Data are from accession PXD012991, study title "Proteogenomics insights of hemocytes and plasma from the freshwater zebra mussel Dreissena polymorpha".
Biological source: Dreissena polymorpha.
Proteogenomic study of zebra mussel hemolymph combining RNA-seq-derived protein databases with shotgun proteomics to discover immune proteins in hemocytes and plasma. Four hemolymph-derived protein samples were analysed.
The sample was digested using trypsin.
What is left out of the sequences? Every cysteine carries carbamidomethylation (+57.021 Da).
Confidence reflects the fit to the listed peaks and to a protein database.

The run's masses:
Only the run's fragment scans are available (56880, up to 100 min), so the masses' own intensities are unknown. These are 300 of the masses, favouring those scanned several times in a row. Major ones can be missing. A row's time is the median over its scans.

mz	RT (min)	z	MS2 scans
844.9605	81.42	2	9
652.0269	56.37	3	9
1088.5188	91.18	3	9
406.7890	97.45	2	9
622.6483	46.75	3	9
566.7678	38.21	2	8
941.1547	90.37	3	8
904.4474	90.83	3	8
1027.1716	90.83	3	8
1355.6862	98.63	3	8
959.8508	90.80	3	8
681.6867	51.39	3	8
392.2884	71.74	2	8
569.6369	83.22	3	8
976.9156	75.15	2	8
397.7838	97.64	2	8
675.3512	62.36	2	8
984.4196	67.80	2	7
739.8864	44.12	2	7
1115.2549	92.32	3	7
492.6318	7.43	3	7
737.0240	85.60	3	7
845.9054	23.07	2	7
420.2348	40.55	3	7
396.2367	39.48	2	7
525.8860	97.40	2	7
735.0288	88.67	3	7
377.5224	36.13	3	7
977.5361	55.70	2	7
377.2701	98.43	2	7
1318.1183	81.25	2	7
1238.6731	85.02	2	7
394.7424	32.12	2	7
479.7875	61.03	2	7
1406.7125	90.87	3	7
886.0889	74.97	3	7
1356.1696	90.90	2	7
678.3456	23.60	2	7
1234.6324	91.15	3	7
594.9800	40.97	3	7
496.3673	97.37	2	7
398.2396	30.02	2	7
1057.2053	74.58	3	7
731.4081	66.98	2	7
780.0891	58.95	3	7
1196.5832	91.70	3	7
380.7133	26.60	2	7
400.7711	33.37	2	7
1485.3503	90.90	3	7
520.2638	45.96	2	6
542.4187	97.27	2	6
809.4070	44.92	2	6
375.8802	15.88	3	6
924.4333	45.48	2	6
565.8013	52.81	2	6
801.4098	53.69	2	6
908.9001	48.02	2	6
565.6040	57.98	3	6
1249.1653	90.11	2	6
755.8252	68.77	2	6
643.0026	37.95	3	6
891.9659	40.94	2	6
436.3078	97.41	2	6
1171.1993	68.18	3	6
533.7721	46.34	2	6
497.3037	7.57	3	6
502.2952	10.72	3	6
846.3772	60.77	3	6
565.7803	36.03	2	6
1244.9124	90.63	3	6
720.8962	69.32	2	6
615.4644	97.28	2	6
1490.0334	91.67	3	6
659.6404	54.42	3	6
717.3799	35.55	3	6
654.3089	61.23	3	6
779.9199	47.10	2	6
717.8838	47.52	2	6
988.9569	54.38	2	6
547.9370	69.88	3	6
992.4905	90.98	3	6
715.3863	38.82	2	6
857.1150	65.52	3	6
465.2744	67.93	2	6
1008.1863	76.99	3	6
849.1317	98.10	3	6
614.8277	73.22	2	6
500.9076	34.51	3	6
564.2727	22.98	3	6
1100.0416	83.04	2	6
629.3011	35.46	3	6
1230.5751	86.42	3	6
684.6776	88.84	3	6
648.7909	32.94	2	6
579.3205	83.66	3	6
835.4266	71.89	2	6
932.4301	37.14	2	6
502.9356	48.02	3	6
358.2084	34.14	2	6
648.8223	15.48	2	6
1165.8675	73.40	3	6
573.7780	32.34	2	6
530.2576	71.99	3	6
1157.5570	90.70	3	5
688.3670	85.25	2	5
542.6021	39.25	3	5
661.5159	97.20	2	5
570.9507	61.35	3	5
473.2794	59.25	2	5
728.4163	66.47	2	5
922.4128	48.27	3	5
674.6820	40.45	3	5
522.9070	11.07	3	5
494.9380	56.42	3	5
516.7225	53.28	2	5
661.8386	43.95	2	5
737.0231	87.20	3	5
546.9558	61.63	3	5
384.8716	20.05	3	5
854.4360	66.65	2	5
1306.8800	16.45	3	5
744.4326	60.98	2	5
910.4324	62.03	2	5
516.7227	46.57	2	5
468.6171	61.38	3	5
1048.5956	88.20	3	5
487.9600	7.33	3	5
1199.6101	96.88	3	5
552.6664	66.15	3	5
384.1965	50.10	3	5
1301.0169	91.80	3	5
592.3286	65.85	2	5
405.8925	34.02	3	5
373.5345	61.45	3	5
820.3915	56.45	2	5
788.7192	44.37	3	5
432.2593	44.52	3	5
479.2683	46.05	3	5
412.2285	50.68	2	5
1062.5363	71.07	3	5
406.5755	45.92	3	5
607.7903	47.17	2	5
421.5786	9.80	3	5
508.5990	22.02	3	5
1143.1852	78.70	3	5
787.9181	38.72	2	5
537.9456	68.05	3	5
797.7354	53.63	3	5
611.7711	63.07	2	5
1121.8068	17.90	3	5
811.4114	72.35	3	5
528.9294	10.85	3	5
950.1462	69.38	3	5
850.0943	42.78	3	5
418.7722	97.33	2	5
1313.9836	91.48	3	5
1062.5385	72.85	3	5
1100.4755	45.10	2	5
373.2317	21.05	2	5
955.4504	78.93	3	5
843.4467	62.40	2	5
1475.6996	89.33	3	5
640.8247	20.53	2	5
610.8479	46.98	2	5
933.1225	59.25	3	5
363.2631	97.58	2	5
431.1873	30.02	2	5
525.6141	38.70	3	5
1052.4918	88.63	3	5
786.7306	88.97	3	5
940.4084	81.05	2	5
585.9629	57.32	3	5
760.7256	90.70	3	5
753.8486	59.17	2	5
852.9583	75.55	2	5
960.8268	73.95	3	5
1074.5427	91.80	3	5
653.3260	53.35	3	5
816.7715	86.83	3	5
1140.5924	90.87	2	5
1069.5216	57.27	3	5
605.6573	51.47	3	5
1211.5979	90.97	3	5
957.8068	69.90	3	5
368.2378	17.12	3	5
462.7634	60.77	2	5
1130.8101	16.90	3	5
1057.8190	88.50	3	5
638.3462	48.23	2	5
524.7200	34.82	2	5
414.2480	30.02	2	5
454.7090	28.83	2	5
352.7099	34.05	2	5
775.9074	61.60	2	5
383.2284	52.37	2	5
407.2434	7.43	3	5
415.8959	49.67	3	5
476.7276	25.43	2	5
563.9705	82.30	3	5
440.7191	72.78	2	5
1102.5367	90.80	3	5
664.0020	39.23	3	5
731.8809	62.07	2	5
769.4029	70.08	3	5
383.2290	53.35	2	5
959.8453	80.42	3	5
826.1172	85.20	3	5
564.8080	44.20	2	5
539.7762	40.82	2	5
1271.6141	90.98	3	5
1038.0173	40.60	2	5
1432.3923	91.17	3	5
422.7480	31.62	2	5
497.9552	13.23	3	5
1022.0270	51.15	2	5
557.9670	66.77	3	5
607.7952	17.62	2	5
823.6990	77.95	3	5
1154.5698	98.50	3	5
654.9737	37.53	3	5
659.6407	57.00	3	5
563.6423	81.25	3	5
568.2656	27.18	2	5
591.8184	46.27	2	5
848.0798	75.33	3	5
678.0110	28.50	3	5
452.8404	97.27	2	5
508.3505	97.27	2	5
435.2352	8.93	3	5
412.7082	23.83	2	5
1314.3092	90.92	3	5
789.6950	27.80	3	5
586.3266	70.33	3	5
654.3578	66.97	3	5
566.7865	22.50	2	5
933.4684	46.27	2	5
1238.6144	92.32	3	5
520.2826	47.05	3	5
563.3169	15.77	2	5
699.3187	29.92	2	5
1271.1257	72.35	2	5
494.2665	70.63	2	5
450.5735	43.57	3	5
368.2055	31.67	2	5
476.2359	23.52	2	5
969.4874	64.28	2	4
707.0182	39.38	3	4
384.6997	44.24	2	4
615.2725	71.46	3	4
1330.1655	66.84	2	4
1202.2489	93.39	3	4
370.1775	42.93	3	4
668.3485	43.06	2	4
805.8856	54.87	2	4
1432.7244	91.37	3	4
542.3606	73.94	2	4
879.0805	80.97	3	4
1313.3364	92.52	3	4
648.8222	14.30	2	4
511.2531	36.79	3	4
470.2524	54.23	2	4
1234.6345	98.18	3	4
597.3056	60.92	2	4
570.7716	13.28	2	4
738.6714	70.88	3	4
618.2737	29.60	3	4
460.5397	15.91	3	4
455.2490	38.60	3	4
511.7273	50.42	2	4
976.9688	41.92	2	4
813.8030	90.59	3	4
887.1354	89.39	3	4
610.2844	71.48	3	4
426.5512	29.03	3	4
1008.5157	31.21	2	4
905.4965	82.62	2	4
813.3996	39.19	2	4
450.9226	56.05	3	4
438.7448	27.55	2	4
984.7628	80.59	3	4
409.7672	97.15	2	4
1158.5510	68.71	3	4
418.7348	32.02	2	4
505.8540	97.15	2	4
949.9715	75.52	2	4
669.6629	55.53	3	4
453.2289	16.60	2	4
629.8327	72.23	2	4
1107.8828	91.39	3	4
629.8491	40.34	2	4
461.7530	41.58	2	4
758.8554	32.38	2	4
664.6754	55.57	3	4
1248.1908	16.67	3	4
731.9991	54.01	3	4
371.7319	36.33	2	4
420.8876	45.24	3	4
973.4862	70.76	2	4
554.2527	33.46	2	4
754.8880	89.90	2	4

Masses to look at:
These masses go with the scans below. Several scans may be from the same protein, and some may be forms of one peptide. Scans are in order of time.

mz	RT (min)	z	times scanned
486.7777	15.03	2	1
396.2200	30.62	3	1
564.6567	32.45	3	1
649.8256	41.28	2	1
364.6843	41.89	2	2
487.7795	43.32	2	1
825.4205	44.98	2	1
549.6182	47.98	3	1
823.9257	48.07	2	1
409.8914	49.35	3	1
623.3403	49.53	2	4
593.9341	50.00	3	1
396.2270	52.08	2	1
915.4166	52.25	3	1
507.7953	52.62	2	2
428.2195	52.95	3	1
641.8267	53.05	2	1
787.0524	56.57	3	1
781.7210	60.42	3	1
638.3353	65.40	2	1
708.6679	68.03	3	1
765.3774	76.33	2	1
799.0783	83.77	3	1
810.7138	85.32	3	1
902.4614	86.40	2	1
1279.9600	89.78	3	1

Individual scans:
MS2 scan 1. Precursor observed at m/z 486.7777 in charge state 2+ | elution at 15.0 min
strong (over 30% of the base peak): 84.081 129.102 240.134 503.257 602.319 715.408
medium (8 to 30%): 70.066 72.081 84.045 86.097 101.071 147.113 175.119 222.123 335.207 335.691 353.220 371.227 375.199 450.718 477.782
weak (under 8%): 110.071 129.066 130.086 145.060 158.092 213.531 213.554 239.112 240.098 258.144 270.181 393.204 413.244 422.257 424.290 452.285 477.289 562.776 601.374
Peak identities:
y1 175.119
y3 375.199
y4 503.257
y5 602.319
y6 715.408
y7++ 422.257
b2 258.144
b3 371.227
y1-NH3 158.092
y7-H2O++ 413.244
b2-H2O 240.134
b3-H2O 353.220
b4-H2O 452.285
V immonium 72.081
E-H2O immonium 84.045
K-NH3 immonium 84.081
L/I immonium 86.097
Q immonium 101.071
Proposed peptides:
#1 EKLVQAER: confident, 98%
Source protein: T-complex protein 1 subunit zeta (DPMN_011215, A0A9D4N4L4)

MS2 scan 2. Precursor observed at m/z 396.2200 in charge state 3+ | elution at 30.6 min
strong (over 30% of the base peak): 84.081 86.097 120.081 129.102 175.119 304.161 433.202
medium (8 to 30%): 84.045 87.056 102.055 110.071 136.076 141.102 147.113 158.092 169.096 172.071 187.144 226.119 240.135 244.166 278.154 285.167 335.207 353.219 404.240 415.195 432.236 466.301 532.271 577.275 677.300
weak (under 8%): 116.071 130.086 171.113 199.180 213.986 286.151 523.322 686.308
Peak identities:
y1 175.119
y2 304.161
y3 433.202
y4 532.271
y1-NH3 158.092
y2-H2O 286.151
y3-H2O 415.195
y6-NH3 686.308
b2-H2O 240.135
b3-H2O 353.219
b4-H2O 466.301
b5-H2O 523.322
a1 102.055
int(LG) 171.113
int(GN) 172.071
E-H2O immonium 84.045
K-NH3 immonium 84.081
L/I immonium 86.097
N immonium 87.056
Proposed peptides:
#1 EKLLGNVEER: probable, 90%
#2 RQFFNIHPK: unlikely, 5%
Source protein: Uncharacterized protein (DPMN_025020, A0A9D4LSH6)

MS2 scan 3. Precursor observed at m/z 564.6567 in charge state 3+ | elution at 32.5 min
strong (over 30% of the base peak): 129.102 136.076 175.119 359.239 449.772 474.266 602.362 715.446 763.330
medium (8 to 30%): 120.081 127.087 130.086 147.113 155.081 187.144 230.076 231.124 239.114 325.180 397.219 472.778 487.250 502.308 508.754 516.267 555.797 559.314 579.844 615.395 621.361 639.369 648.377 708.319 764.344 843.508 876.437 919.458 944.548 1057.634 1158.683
Peak identities:
y1 175.119
y3 359.239
y4 474.266
y5 602.362
y6 715.446
y7 843.508
y8 944.548
y8++ 472.778
y9 1057.634
y10 1158.683
y10++ 579.844
y11++ 648.377
b2 155.081
b4 397.219
y11-H2O++ 639.369
b5-H2O 516.267
a2 127.087
int(HT) 239.114
Proposed peptides:
#1 GPNKHTLTQIKDALR: confident, 99%
Source protein: T-complex protein 1 subunit zeta (DPMN_011215, A0A9D4N4L4)

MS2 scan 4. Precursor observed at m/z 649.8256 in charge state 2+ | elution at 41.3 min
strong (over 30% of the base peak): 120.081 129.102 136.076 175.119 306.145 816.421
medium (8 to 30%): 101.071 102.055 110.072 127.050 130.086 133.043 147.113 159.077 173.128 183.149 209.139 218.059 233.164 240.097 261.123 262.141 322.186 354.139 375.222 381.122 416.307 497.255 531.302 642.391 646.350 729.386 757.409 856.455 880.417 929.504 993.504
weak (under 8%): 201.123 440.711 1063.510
Peak identities:
y1 175.119
y5 646.350
y7 880.417
y7++ 440.711
y8 993.504
y8++ 497.255
b2 159.077
b3 306.145
y6-CH4SO 729.386
y7-CH4SO 816.421
y8-CH4SO 929.504
F immonium 120.081
Proposed peptides:
#1 TGFLSM(ox)DDKLR: confident, 99%
Source protein: PPM-type phosphatase domain-containing protein (DPMN_093680, A0A9D4L4B5)

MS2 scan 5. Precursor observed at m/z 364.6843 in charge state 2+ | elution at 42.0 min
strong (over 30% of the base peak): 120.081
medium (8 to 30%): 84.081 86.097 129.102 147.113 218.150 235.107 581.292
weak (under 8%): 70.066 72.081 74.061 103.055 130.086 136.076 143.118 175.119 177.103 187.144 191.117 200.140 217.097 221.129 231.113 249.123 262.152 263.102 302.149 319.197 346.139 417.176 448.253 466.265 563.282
Peak identities: none made
Proposed peptides: unknown

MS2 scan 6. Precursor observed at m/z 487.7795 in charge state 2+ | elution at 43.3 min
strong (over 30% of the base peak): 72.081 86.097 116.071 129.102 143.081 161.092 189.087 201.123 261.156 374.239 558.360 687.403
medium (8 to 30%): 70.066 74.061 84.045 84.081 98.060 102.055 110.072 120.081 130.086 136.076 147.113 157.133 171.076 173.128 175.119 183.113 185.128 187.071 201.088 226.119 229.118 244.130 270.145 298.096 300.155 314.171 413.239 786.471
Peak identities:
y1 147.113
y2 261.156
y3 374.239
y5 558.360
y6 687.403
y7 786.471
b2 189.087
y1-H2O 129.102
y1-NH3 130.086
y2-NH3 244.130
b2-H2O 171.076
b3-H2O 270.145
a2 161.092
int(AI-CO) 157.133
int(TV-CO) 173.128
int(TV-H2O) 183.113
int(AI) 185.128
int(EA) 201.088
int(TV) 201.123
int(VE) 229.118
int(VEA) 300.155
int(EAI) 314.171
int(VEAI) 413.239
V immonium 72.081
T immonium 74.061
E-H2O immonium 84.045
K-NH3 immonium 84.081
L/I immonium 86.097
E immonium 102.055
Proposed peptides:
#1 STVEAILNK: confident, 99%
Source protein: PPM-type phosphatase domain-containing protein (DPMN_093680, A0A9D4L4B5)

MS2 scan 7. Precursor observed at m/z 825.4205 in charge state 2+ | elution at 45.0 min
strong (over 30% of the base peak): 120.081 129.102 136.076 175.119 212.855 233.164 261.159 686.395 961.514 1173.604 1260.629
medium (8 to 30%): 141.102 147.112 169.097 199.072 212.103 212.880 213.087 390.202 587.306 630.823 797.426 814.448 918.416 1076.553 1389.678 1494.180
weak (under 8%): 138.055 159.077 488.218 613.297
Peak identities:
y1 175.119
y6 686.395
y7 814.448
y8 961.514
y9 1076.553
y10 1173.604
y10++ 587.306
y11 1260.629
y11++ 630.823
y12 1389.678
b2 261.159
b3 390.202
y7-NH3 797.426
a2 233.164
int(PN) 212.103
int(PD) 213.087
F immonium 120.081
Proposed peptides:
#1 FLESPDFQPNTAKR: confident, 99%
Source protein: Serine/threonine protein phosphatase 2A regulatory subunit (DPMN_096078, A0A9D4L8K3)

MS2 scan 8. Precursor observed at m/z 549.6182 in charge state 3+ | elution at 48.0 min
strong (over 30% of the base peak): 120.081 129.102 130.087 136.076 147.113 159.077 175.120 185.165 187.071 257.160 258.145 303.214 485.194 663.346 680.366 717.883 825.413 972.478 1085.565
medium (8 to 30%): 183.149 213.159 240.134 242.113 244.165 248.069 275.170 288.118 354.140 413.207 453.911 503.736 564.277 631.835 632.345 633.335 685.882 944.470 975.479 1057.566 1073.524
Peak identities:
y1 147.113
y2 275.170
y10++ 631.835
y11++ 680.366
y11+++ 453.911
b2 187.071
b3 288.118
y1-H2O 129.102
y1-NH3 130.087
y2-H2O 257.160
y2-NH3 258.145
a2 159.077
F immonium 120.081
Proposed peptides:
#1 DATPAEREELFIQK: probable, 90%
Source protein: Serine/threonine protein phosphatase 2A regulatory subunit (DPMN_096078, A0A9D4L8K3)

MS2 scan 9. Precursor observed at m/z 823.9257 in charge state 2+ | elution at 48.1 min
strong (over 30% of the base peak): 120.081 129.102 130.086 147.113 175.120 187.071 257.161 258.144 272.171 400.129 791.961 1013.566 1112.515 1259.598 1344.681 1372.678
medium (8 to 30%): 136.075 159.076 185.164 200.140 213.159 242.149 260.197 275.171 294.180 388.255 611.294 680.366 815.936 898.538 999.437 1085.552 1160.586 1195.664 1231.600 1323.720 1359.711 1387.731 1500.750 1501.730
Same neutral mass as scan 8, in a different charge state and at about the same time. Shared peaks include scan 8's b2, y1, y2 and y11++.
Peak identities:
y1 147.113
y2 275.171
y3 388.255
y11 1359.711
y11++ 680.366
b2 187.071
b9 999.437
b10 1112.515
b11 1259.598
b12 1372.678
b13 1500.750
y1-H2O 129.102
y1-NH3 130.086
y2-H2O 257.161
y2-NH3 258.144
a2 159.076
a11 1231.600
a12 1344.681
int(IQ) 242.149
F immonium 120.081
Proposed peptides:
#1 DATPAEREELFIQK: confident, 99%
Source protein: Serine/threonine protein phosphatase 2A regulatory subunit (DPMN_096078, A0A9D4L8K3)

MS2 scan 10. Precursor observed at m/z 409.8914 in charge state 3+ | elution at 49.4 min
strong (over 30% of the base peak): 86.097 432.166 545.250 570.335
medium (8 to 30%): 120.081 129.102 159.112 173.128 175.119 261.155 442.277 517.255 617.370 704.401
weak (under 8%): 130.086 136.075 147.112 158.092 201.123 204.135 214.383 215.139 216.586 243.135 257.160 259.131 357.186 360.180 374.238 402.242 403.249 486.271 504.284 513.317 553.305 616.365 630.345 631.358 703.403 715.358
Peak identities:
y1 175.119
y4 442.277
y5 513.317
y5++ 257.160
y6 570.335
b3 432.166
b3++ 216.586
b4 545.250
b6 715.358
y1-NH3 158.092
y6-NH3 553.305
a4 517.255
L/I immonium 86.097
Proposed peptides:
#1 CRDIIGALT(-h2o)AR: probable, 85%
Source protein: Uncharacterized protein (DPMN_028424, A0A9D4LUP7)

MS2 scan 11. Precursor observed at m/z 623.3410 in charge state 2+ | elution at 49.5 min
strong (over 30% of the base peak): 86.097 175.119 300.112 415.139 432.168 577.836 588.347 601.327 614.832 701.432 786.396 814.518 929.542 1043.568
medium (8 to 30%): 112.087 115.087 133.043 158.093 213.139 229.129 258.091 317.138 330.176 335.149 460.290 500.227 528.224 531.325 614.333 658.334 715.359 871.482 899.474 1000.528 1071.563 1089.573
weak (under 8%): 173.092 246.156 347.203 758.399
Against scan 10, the neutral mass is about 18.02 Da heavier. The peaks in common include scan 10's b3, b6 and y1. Shifted by that mass: scan 10's y4 to 460.290, y5 to 531.325, y6 to 588.347.
Peak identities:
y1 175.119
y2 246.156
y3 347.203
y4 460.290
y5 531.325
y6 588.347
y7 701.432
y8 814.518
y9 929.542
b2 317.138
b3 432.168
b5 658.334
b6 715.359
b7 786.396
b8 899.474
b9 1000.528
b10 1071.563
y1-NH3 158.093
y2-NH3 229.129
y3-NH3 330.176
b2-NH3 300.112
b3-NH3 415.139
b4-NH3 528.224
a1 133.043
a7 758.399
a8 871.482
a10 1043.568
parent-H2O++ 614.333
parent-NH3++ 614.832
int(TA) 173.092
L/I immonium 86.097
R-NH3 immonium 112.087
Proposed peptides:
#1 CRDIIGALTAR: confident, 99%
Source protein: Uncharacterized protein (DPMN_028424, A0A9D4LUP7)

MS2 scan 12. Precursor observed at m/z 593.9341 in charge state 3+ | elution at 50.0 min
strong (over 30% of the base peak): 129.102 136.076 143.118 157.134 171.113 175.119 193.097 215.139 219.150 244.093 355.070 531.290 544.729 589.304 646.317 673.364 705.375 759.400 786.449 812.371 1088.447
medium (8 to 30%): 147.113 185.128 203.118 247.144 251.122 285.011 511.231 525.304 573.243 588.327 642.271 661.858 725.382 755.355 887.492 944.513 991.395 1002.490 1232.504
Peak identities:
y1 147.113
y4 573.243
y8 991.395
y9 1088.447
y9++ 544.729
y11 1232.504
b2 171.113
y1-H2O 129.102
a2 143.118
Proposed peptides:
#1 AVVFMGSPTDMAHCEK: probable, 90%
Source protein: PurE domain-containing protein (DPMN_107714, A0A9D4QK77)

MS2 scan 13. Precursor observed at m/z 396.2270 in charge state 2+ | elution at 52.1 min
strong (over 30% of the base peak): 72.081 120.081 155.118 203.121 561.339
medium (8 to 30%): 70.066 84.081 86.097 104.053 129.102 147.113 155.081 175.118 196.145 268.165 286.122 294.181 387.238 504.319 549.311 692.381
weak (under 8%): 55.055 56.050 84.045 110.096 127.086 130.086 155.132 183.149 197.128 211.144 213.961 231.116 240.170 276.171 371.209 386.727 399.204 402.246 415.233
Peak identities:
y1 147.113
y2 294.181
y4 504.319
y5 561.339
y6 692.381
b2 231.116
y1-H2O 129.102
y1-NH3 130.086
y2-H2O 276.171
a2 203.121
int(GP-CO) 127.086
int(GP) 155.081
int(PL-CO) 183.149
int(PL) 211.144
int(GPL) 268.165
int(MGP) 286.122
int(MGPL) 399.204
int(GPLF) 415.233
P immonium 70.066
V immonium 72.081
K-NH3 immonium 84.081
L/I immonium 86.097
M immonium 104.053
F immonium 120.081
Proposed peptides:
#1 VMGPLFK: confident, 98%
Source protein: Serine/threonine protein phosphatase 2A regulatory subunit (DPMN_096078, A0A9D4L8K3)

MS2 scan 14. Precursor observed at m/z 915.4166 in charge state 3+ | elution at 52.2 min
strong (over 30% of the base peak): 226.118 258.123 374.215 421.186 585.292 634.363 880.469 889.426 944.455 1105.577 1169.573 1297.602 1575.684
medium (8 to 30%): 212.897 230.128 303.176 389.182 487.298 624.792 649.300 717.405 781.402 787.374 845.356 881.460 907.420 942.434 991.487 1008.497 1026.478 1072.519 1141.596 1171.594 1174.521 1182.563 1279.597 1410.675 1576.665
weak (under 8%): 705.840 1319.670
Peak identities:
y2 303.176
y3 374.215
y4 487.298
y5 634.363
y6 781.402
y7 944.455
y8 1072.519
y9 1169.573
y9++ 585.292
b3 389.182
b7 845.356
b10 1174.521
b14 1575.684
y6-CH4SO 717.405
y7-CH4SO 880.469
y9-CH4SO 1105.577
Proposed peptides:
#1 MKEFGDHVTEGQTDPQYM(ox)FLAQR: confident, 99%
Source protein: Uncharacterized protein (DPMN_099614, A0A9D4LE84)

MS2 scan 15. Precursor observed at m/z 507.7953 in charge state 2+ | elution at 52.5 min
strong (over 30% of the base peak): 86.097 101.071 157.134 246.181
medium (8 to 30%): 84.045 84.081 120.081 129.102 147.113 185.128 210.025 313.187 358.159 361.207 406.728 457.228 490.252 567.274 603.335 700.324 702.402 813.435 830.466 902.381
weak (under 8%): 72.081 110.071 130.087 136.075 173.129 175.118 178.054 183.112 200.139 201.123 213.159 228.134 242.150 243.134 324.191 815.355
Peak identities:
y1 147.113
y2 246.181
y3 361.207
y4 490.252
y5 603.335
y6 702.402
y7 830.466
b2 185.128
b3 313.187
y1-H2O 129.102
y1-NH3 130.087
y7-NH3 813.435
y7-H2O++ 406.728
a2 157.134
int(QV-CO) 200.139
int(VL) 213.159
int(QV) 228.134
int(LQ) 242.150
int(LE) 243.134
int(LED) 358.159
int(VLED) 457.228
V immonium 72.081
E-H2O immonium 84.045
K-NH3 immonium 84.081
L/I immonium 86.097
Q immonium 101.071
Proposed peptides:
#1 ALQVLEDVK: confident, 99%
Source protein: T-complex protein 1 subunit zeta (DPMN_011215, A0A9D4N4L4)

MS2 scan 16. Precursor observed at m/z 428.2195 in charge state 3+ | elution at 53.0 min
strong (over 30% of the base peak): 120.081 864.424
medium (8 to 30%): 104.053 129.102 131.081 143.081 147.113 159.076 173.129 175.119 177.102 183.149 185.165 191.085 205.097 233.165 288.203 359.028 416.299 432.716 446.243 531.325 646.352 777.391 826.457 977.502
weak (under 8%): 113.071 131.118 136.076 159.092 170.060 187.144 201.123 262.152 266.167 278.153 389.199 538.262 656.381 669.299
Relative to scan 4, the neutral mass is about 16.00 Da lighter. The peaks in common include that scan's b2, y1 and y5. Shifted by that mass, divided by the ion's charge: that scan's y7 to 864.424, y7++ to 432.716, y8 to 977.502.
Peak identities:
y1 175.119
y2 288.203
y3 416.299
y4 531.325
y4++ 266.167
y5 646.352
y6 777.391
y6++ 389.199
y7 864.424
y7++ 432.716
y8 977.502
b2 159.076
a2 131.081
a3 278.153
int(LS-CO) 173.129
int(GF-CO) 177.102
int(LS) 201.123
int(GF) 205.097
M immonium 104.053
F immonium 120.081
Proposed peptides:
#1 TGFLSMDDKLR: confident, 99%
Source protein: PPM-type phosphatase domain-containing protein (DPMN_093680, A0A9D4L4B5)

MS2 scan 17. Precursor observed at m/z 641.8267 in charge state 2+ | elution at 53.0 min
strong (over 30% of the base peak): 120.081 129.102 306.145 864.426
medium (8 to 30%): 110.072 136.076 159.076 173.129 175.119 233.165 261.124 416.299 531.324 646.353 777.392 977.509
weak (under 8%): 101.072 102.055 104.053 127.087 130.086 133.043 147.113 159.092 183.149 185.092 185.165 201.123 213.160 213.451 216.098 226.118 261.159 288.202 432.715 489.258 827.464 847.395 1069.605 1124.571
The same neutral mass as scan 16, in a different charge state and at about the same time. The peaks in common include that scan's y2, y3, y4, y5, y6, y7, y7++ and y8.
Peak identities:
y1 175.119
y2 288.202
y3 416.299
y4 531.324
y5 646.353
y6 777.392
y7 864.426
y7++ 432.715
y8 977.509
y8++ 489.258
y9 1124.571
b2 159.076
b3 306.145
y7-NH3 847.395
int(LS-CO) 173.129
int(LS) 201.123
int(FL-CO) 233.165
int(FL) 261.159
M immonium 104.053
F immonium 120.081
Proposed peptides:
#1 TGFLSMDDKLR: confident, 99%
Source protein: PPM-type phosphatase domain-containing protein (DPMN_093680, A0A9D4L4B5)

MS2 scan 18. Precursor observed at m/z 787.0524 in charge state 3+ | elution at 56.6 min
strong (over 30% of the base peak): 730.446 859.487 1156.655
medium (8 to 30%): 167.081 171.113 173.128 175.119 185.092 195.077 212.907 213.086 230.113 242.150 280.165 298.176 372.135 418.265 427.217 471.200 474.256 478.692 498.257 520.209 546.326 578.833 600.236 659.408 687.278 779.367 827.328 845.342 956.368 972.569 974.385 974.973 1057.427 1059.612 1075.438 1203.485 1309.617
Peak identities:
y4 418.265
y5 546.326
y6 659.408
y7 730.446
y8 859.487
y9 972.569
y10 1059.612
y11 1156.655
y11++ 578.833
b3 372.135
b4 471.200
b5 600.236
b6 687.278
b8 845.342
b9 974.385
b10 1075.438
b11 1203.485
b8-H2O 827.328
b9-H2O 956.368
b9-H2O++ 478.692
b10-H2O 1057.427
int(PS-H2O) 167.081
int(PS) 185.092
int(TQ) 230.113
int(IQ) 242.150
int(PSI-H2O) 280.165
int(PSI) 298.176
int(PSIE) 427.217
int(PSIEA) 498.257
Proposed peptides:
#1 SM(ox)HVESGTETQPSIEAIQSAIK: confident, 99%
Source protein: PPM-type phosphatase domain-containing protein (DPMN_093680, A0A9D4L4B5)

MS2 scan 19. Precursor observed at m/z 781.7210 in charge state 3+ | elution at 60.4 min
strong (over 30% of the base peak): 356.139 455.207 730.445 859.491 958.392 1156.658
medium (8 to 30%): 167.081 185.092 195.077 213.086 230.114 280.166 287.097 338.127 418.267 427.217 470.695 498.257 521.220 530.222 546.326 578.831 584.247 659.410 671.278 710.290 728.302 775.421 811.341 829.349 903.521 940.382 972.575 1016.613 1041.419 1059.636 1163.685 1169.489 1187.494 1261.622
Relative to scan 18, this peptide measures about 15.99 Da lighter. Recurring here: scan 18's y4, y5, y6, y7, y8, y9, y11 and y11++. Moved by the same mass: that scan's b3 to 356.139, b4 to 455.207, b5 to 584.247, b6 to 671.278, b8 to 829.349.
Peak identities:
y4 418.267
y5 546.326
y6 659.410
y7 730.445
y8 859.491
y9 972.575
y11 1156.658
y11++ 578.831
b3 356.139
b4 455.207
b5 584.247
b6 671.278
b7 728.302
b8 829.349
b9 958.392
b10++ 530.222
b11 1187.494
b3-H2O 338.127
b7-H2O 710.290
b8-H2O 811.341
b9-H2O 940.382
b9-H2O++ 470.695
b10-H2O 1041.419
b10-H2O++ 521.220
b11-H2O 1169.489
int(PS-H2O) 167.081
int(PS) 185.092
int(TQ) 230.114
int(PSIE) 427.217
int(PSIEA) 498.257
Proposed peptides:
#1 SMHVESGTETQPSIEAIQSAIK: confident, 99%
Source protein: PPM-type phosphatase domain-containing protein (DPMN_093680, A0A9D4L4B5)

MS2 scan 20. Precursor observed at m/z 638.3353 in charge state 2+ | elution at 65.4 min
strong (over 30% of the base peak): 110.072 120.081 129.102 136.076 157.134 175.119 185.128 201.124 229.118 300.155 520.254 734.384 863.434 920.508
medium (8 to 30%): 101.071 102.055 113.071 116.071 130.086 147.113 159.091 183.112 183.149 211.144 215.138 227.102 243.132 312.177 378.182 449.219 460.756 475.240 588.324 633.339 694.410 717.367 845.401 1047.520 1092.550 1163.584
Peak identities:
y1 147.113
y3 378.182
y4 449.219
y5 520.254
y6 633.339
y7 734.384
y8 863.434
b2 229.118
b3 300.155
y1-H2O 129.102
y1-NH3 130.086
y7-NH3 717.367
a2 201.124
E immonium 102.055
Proposed peptides:
#1 IDALETLAACAK: confident, 99%
Source protein: MMS19 nucleotide excision repair protein (DPMN_067980, A0A9D4BTY6)

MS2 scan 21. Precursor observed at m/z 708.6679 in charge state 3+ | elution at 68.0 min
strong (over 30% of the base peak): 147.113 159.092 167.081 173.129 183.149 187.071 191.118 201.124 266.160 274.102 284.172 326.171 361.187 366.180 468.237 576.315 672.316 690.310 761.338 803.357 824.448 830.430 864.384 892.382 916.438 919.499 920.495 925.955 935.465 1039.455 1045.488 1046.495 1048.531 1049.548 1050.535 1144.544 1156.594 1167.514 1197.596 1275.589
Peak identities:
y1 147.113
y2 284.172
y5 672.316
y6 803.357
y7 916.438
y8 1045.488
y9 1144.544
y10 1275.589
y15++ 925.955
b3 274.102
y2-H2O 266.160
int(PID) 326.171
int(DLH) 366.180
int(PIDLH) 576.315
y8 iso1 1046.495
Proposed peptides:
#1 SGEPIDLHMVEIMEMQHK: confident, 99%
Source protein: T-complex protein 1 subunit zeta (DPMN_011215, A0A9D4N4L4)

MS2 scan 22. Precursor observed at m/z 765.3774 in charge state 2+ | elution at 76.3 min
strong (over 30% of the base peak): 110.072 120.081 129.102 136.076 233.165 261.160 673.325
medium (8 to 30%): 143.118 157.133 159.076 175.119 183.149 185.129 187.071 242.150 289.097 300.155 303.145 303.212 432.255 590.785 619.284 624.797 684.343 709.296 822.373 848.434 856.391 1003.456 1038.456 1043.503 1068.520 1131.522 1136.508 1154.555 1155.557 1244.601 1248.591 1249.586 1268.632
Peak identities:
y2 303.145
y5 709.296
y8 1038.456
y10 1248.591
y10++ 624.797
y11++ 673.325
b2 185.129
a2 157.133
H immonium 110.072
F immonium 120.081
Y immonium 136.076
y10 iso1 1249.586
Proposed peptides:
#1 ALPPLTEVYNEHF: likely, 65%
Source protein: PH domain-containing protein (DPMN_093369, A0A9D4L416), if the peptide is right

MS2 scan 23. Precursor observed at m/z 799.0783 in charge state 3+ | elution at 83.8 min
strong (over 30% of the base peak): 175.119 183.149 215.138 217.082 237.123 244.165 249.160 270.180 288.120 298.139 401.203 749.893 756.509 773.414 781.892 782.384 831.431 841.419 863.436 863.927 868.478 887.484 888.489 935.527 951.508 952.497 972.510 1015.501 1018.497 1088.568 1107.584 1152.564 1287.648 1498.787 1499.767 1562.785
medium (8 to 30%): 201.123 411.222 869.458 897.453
Peak identities:
y1 175.119
y7 868.478
y8 1015.501
y9 1152.564
y13 1562.785
y13++ 781.892
y14++ 863.436
b3 270.180
y8-CH4SO 951.508
y9-CH4SO 1088.568
y13-CH4SO 1498.787
y13-CH4SO++ 749.893
y14-CH4SO++ 831.431
int(TDA) 288.120
int(PEA) 298.139
int(ITDA) 401.203
int(PEAI) 411.222
Proposed peptides:
#1 GVITDAIYPEAIHM(ox)FATNLFR: probable, 90%
Source protein: Serine/threonine protein phosphatase 2A regulatory subunit (DPMN_096078, A0A9D4L8K3)

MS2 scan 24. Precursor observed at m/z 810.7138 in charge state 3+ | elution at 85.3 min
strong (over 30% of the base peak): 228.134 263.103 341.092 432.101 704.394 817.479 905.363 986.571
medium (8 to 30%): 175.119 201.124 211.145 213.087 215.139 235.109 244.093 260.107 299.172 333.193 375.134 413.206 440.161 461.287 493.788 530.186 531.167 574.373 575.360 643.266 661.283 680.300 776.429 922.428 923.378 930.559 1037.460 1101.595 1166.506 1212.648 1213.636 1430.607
Peak identities:
y2 333.193
y3 461.287
y4 574.373
y6 776.429
y8 986.571
y8++ 493.788
y9 1101.595
b5 661.283
b7 923.378
b3-NH3 432.101
b4-H2O 530.186
b4-NH3 531.167
b5-H2O 643.266
b7-H2O 905.363
int(LS) 201.124
int(PL) 211.145
int(DP) 213.087
int(FD-CO) 235.109
int(QD) 244.093
int(CV) 260.107
int(FD) 263.103
int(MQD) 375.134
int(DPLS) 413.206
Proposed peptides:
#1 QCCVLFDFMQDPLSDLKWK: probable, 90%
Source protein: Serine/threonine protein phosphatase 2A regulatory subunit (DPMN_096078, A0A9D4L8K3)

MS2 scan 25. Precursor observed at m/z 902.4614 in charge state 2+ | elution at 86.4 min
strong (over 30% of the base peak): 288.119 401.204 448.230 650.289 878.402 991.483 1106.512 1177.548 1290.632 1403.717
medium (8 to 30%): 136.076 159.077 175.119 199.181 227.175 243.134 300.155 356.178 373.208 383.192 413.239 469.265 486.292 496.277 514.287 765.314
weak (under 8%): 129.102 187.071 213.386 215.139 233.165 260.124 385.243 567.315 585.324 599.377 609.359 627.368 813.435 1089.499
Peak identities:
y1 175.119
y3 448.230
y5 650.289
y6 765.314
y7 878.402
y8 991.483
y9 1106.512
y10 1177.548
y11 1290.632
y12 1403.717
b2 159.077
b3 288.119
b4 401.204
b5 514.287
b6 627.368
b8 813.435
b4-H2O 383.192
b5-H2O 496.277
b6-H2O 609.359
a3 260.124
a4 373.208
a5 486.292
a6 599.377
int(GE) 187.071
int(IL-CO) 199.181
int(EI-CO) 215.139
int(IL) 227.175
int(EI) 243.134
int(GEI) 300.155
int(GEIL) 413.239
Proposed peptides:
#1 TGEILLADIIDSDSWR: confident, 99%
Source protein: PurE domain-containing protein (DPMN_107714, A0A9D4QK77)

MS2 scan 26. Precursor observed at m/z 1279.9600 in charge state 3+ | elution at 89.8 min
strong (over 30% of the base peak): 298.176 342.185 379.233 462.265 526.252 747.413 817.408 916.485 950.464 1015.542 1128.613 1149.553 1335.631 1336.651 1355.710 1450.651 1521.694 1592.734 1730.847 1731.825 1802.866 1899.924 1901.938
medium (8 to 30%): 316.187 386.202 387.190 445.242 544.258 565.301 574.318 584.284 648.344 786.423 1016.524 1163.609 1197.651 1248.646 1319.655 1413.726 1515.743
Peak identities:
y4 462.265
y5 648.344
y6 747.413
y10 1149.553
y11 1335.631
y12 1450.651
y13 1521.694
y14 1592.734
y16 1802.866
y17 1899.924
y17++ 950.464
y4-NH3 445.242
b14-H2O 1336.651
int(PPLA) 379.233
int(PPLAAD) 565.301
int(PVINC) 584.284
Proposed peptides:
#1 SNGLGPVLSGNATWPVINCPPLAADWGTEDVWSSLR picked at isotope +1: possible, 40%
#2 SN(deam)GLGPVLSGNATWPVINCPPLAADWGTEDVWSSLR: unlikely, 30%
#3 SNGLGPVLSGNATWPVIN(deam)CPPLAADWGTEDVWSSLR: unlikely, 10%
#4 SNGLGPVLSGN(deam)ATWPVINCPPLAADWGTEDVWSSLR: unlikely, 5%
Source protein: PurE domain-containing protein (DPMN_107714, A0A9D4QK77)

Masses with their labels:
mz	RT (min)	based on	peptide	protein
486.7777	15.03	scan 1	EKLVQAER	T-complex protein 1 subunit zeta (A0A9D4N4L4)
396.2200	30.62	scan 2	EKLLGNVEER	Uncharacterized protein (A0A9D4LSH6)
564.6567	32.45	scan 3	GPNKHTLTQIKDALR	T-complex protein 1 subunit zeta (A0A9D4N4L4)
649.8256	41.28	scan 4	TGFLSM(ox)DDKLR	PPM-type phosphatase domain-containing protein (A0A9D4L4B5)
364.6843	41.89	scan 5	unknown	-
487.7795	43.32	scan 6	STVEAILNK	PPM-type phosphatase domain-containing protein (A0A9D4L4B5)
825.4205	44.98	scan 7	FLESPDFQPNTAKR	Serine/threonine protein phosphatase 2A regulatory subunit (A0A9D4L8K3)
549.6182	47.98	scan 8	DATPAEREELFIQK	Serine/threonine protein phosphatase 2A regulatory subunit (A0A9D4L8K3)
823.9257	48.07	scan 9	DATPAEREELFIQK	Serine/threonine protein phosphatase 2A regulatory subunit (A0A9D4L8K3)
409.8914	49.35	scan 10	CRDIIGALT(-h2o)AR	Uncharacterized protein (A0A9D4LUP7)
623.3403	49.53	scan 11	CRDIIGALTAR	Uncharacterized protein (A0A9D4LUP7)
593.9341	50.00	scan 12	AVVFMGSPTDMAHCEK	PurE domain-containing protein (A0A9D4QK77)
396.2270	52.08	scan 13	VMGPLFK	Serine/threonine protein phosphatase 2A regulatory subunit (A0A9D4L8K3)
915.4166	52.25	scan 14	MKEFGDHVTEGQTDPQYM(ox)FLAQR	Uncharacterized protein (A0A9D4LE84)
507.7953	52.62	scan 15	ALQVLEDVK	T-complex protein 1 subunit zeta (A0A9D4N4L4)
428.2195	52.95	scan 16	TGFLSMDDKLR	PPM-type phosphatase domain-containing protein (A0A9D4L4B5)
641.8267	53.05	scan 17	TGFLSMDDKLR	PPM-type phosphatase domain-containing protein (A0A9D4L4B5)
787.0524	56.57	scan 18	SM(ox)HVESGTETQPSIEAIQSAIK	PPM-type phosphatase domain-containing protein (A0A9D4L4B5)
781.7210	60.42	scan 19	SMHVESGTETQPSIEAIQSAIK	PPM-type phosphatase domain-containing protein (A0A9D4L4B5)
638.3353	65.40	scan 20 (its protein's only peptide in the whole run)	IDALETLAACAK	MMS19 nucleotide excision repair protein (A0A9D4BTY6) (rests on one peptide)
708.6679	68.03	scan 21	SGEPIDLHMVEIMEMQHK	T-complex protein 1 subunit zeta (A0A9D4N4L4)
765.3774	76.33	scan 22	ALPPLTEVYNEHF (uncertain)	PH domain-containing protein (A0A9D4L416), if the peptide is right
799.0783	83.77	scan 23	GVITDAIYPEAIHM(ox)FATNLFR	Serine/threonine protein phosphatase 2A regulatory subunit (A0A9D4L8K3)
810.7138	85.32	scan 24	QCCVLFDFMQDPLSDLKWK	Serine/threonine protein phosphatase 2A regulatory subunit (A0A9D4L8K3)
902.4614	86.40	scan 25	TGEILLADIIDSDSWR	PurE domain-containing protein (A0A9D4QK77)
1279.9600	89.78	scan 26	SNGLGPVLSGNATWPVINCPPLAADWGTEDVWSSLR picked at isotope +1 (uncertain)	PurE domain-containing protein (A0A9D4QK77)

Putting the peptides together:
- Scans 1, 3, 15 and 21: 4 peptides of T-complex protein 1 subunit zeta (DPMN_011215, A0A9D4N4L4). These scans cover residues 130-138, 182-199, 257-264 and 378-392 of its 533 residues.
- Scans 4, 6, 16, 17, 18 and 19: 3 peptides of PPM-type phosphatase domain-containing protein (DPMN_093680, A0A9D4L4B5). These scans cover residues 86-118 and 358-366 of its 394 residues.
- Scans 7, 8, 9, 13, 23 and 24: 5 peptides of Serine/threonine protein phosphatase 2A regulatory subunit (DPMN_096078, A0A9D4L8K3). These scans cover residues 92-105, 108-126, 145-165, 204-217 and 383-389 of its 591 residues.
- Scans 12, 25 and 26: 3 peptides of PurE domain-containing protein (DPMN_107714, A0A9D4QK77). These scans cover residues 199-214, 266-281 and 330-365 of its 429 residues.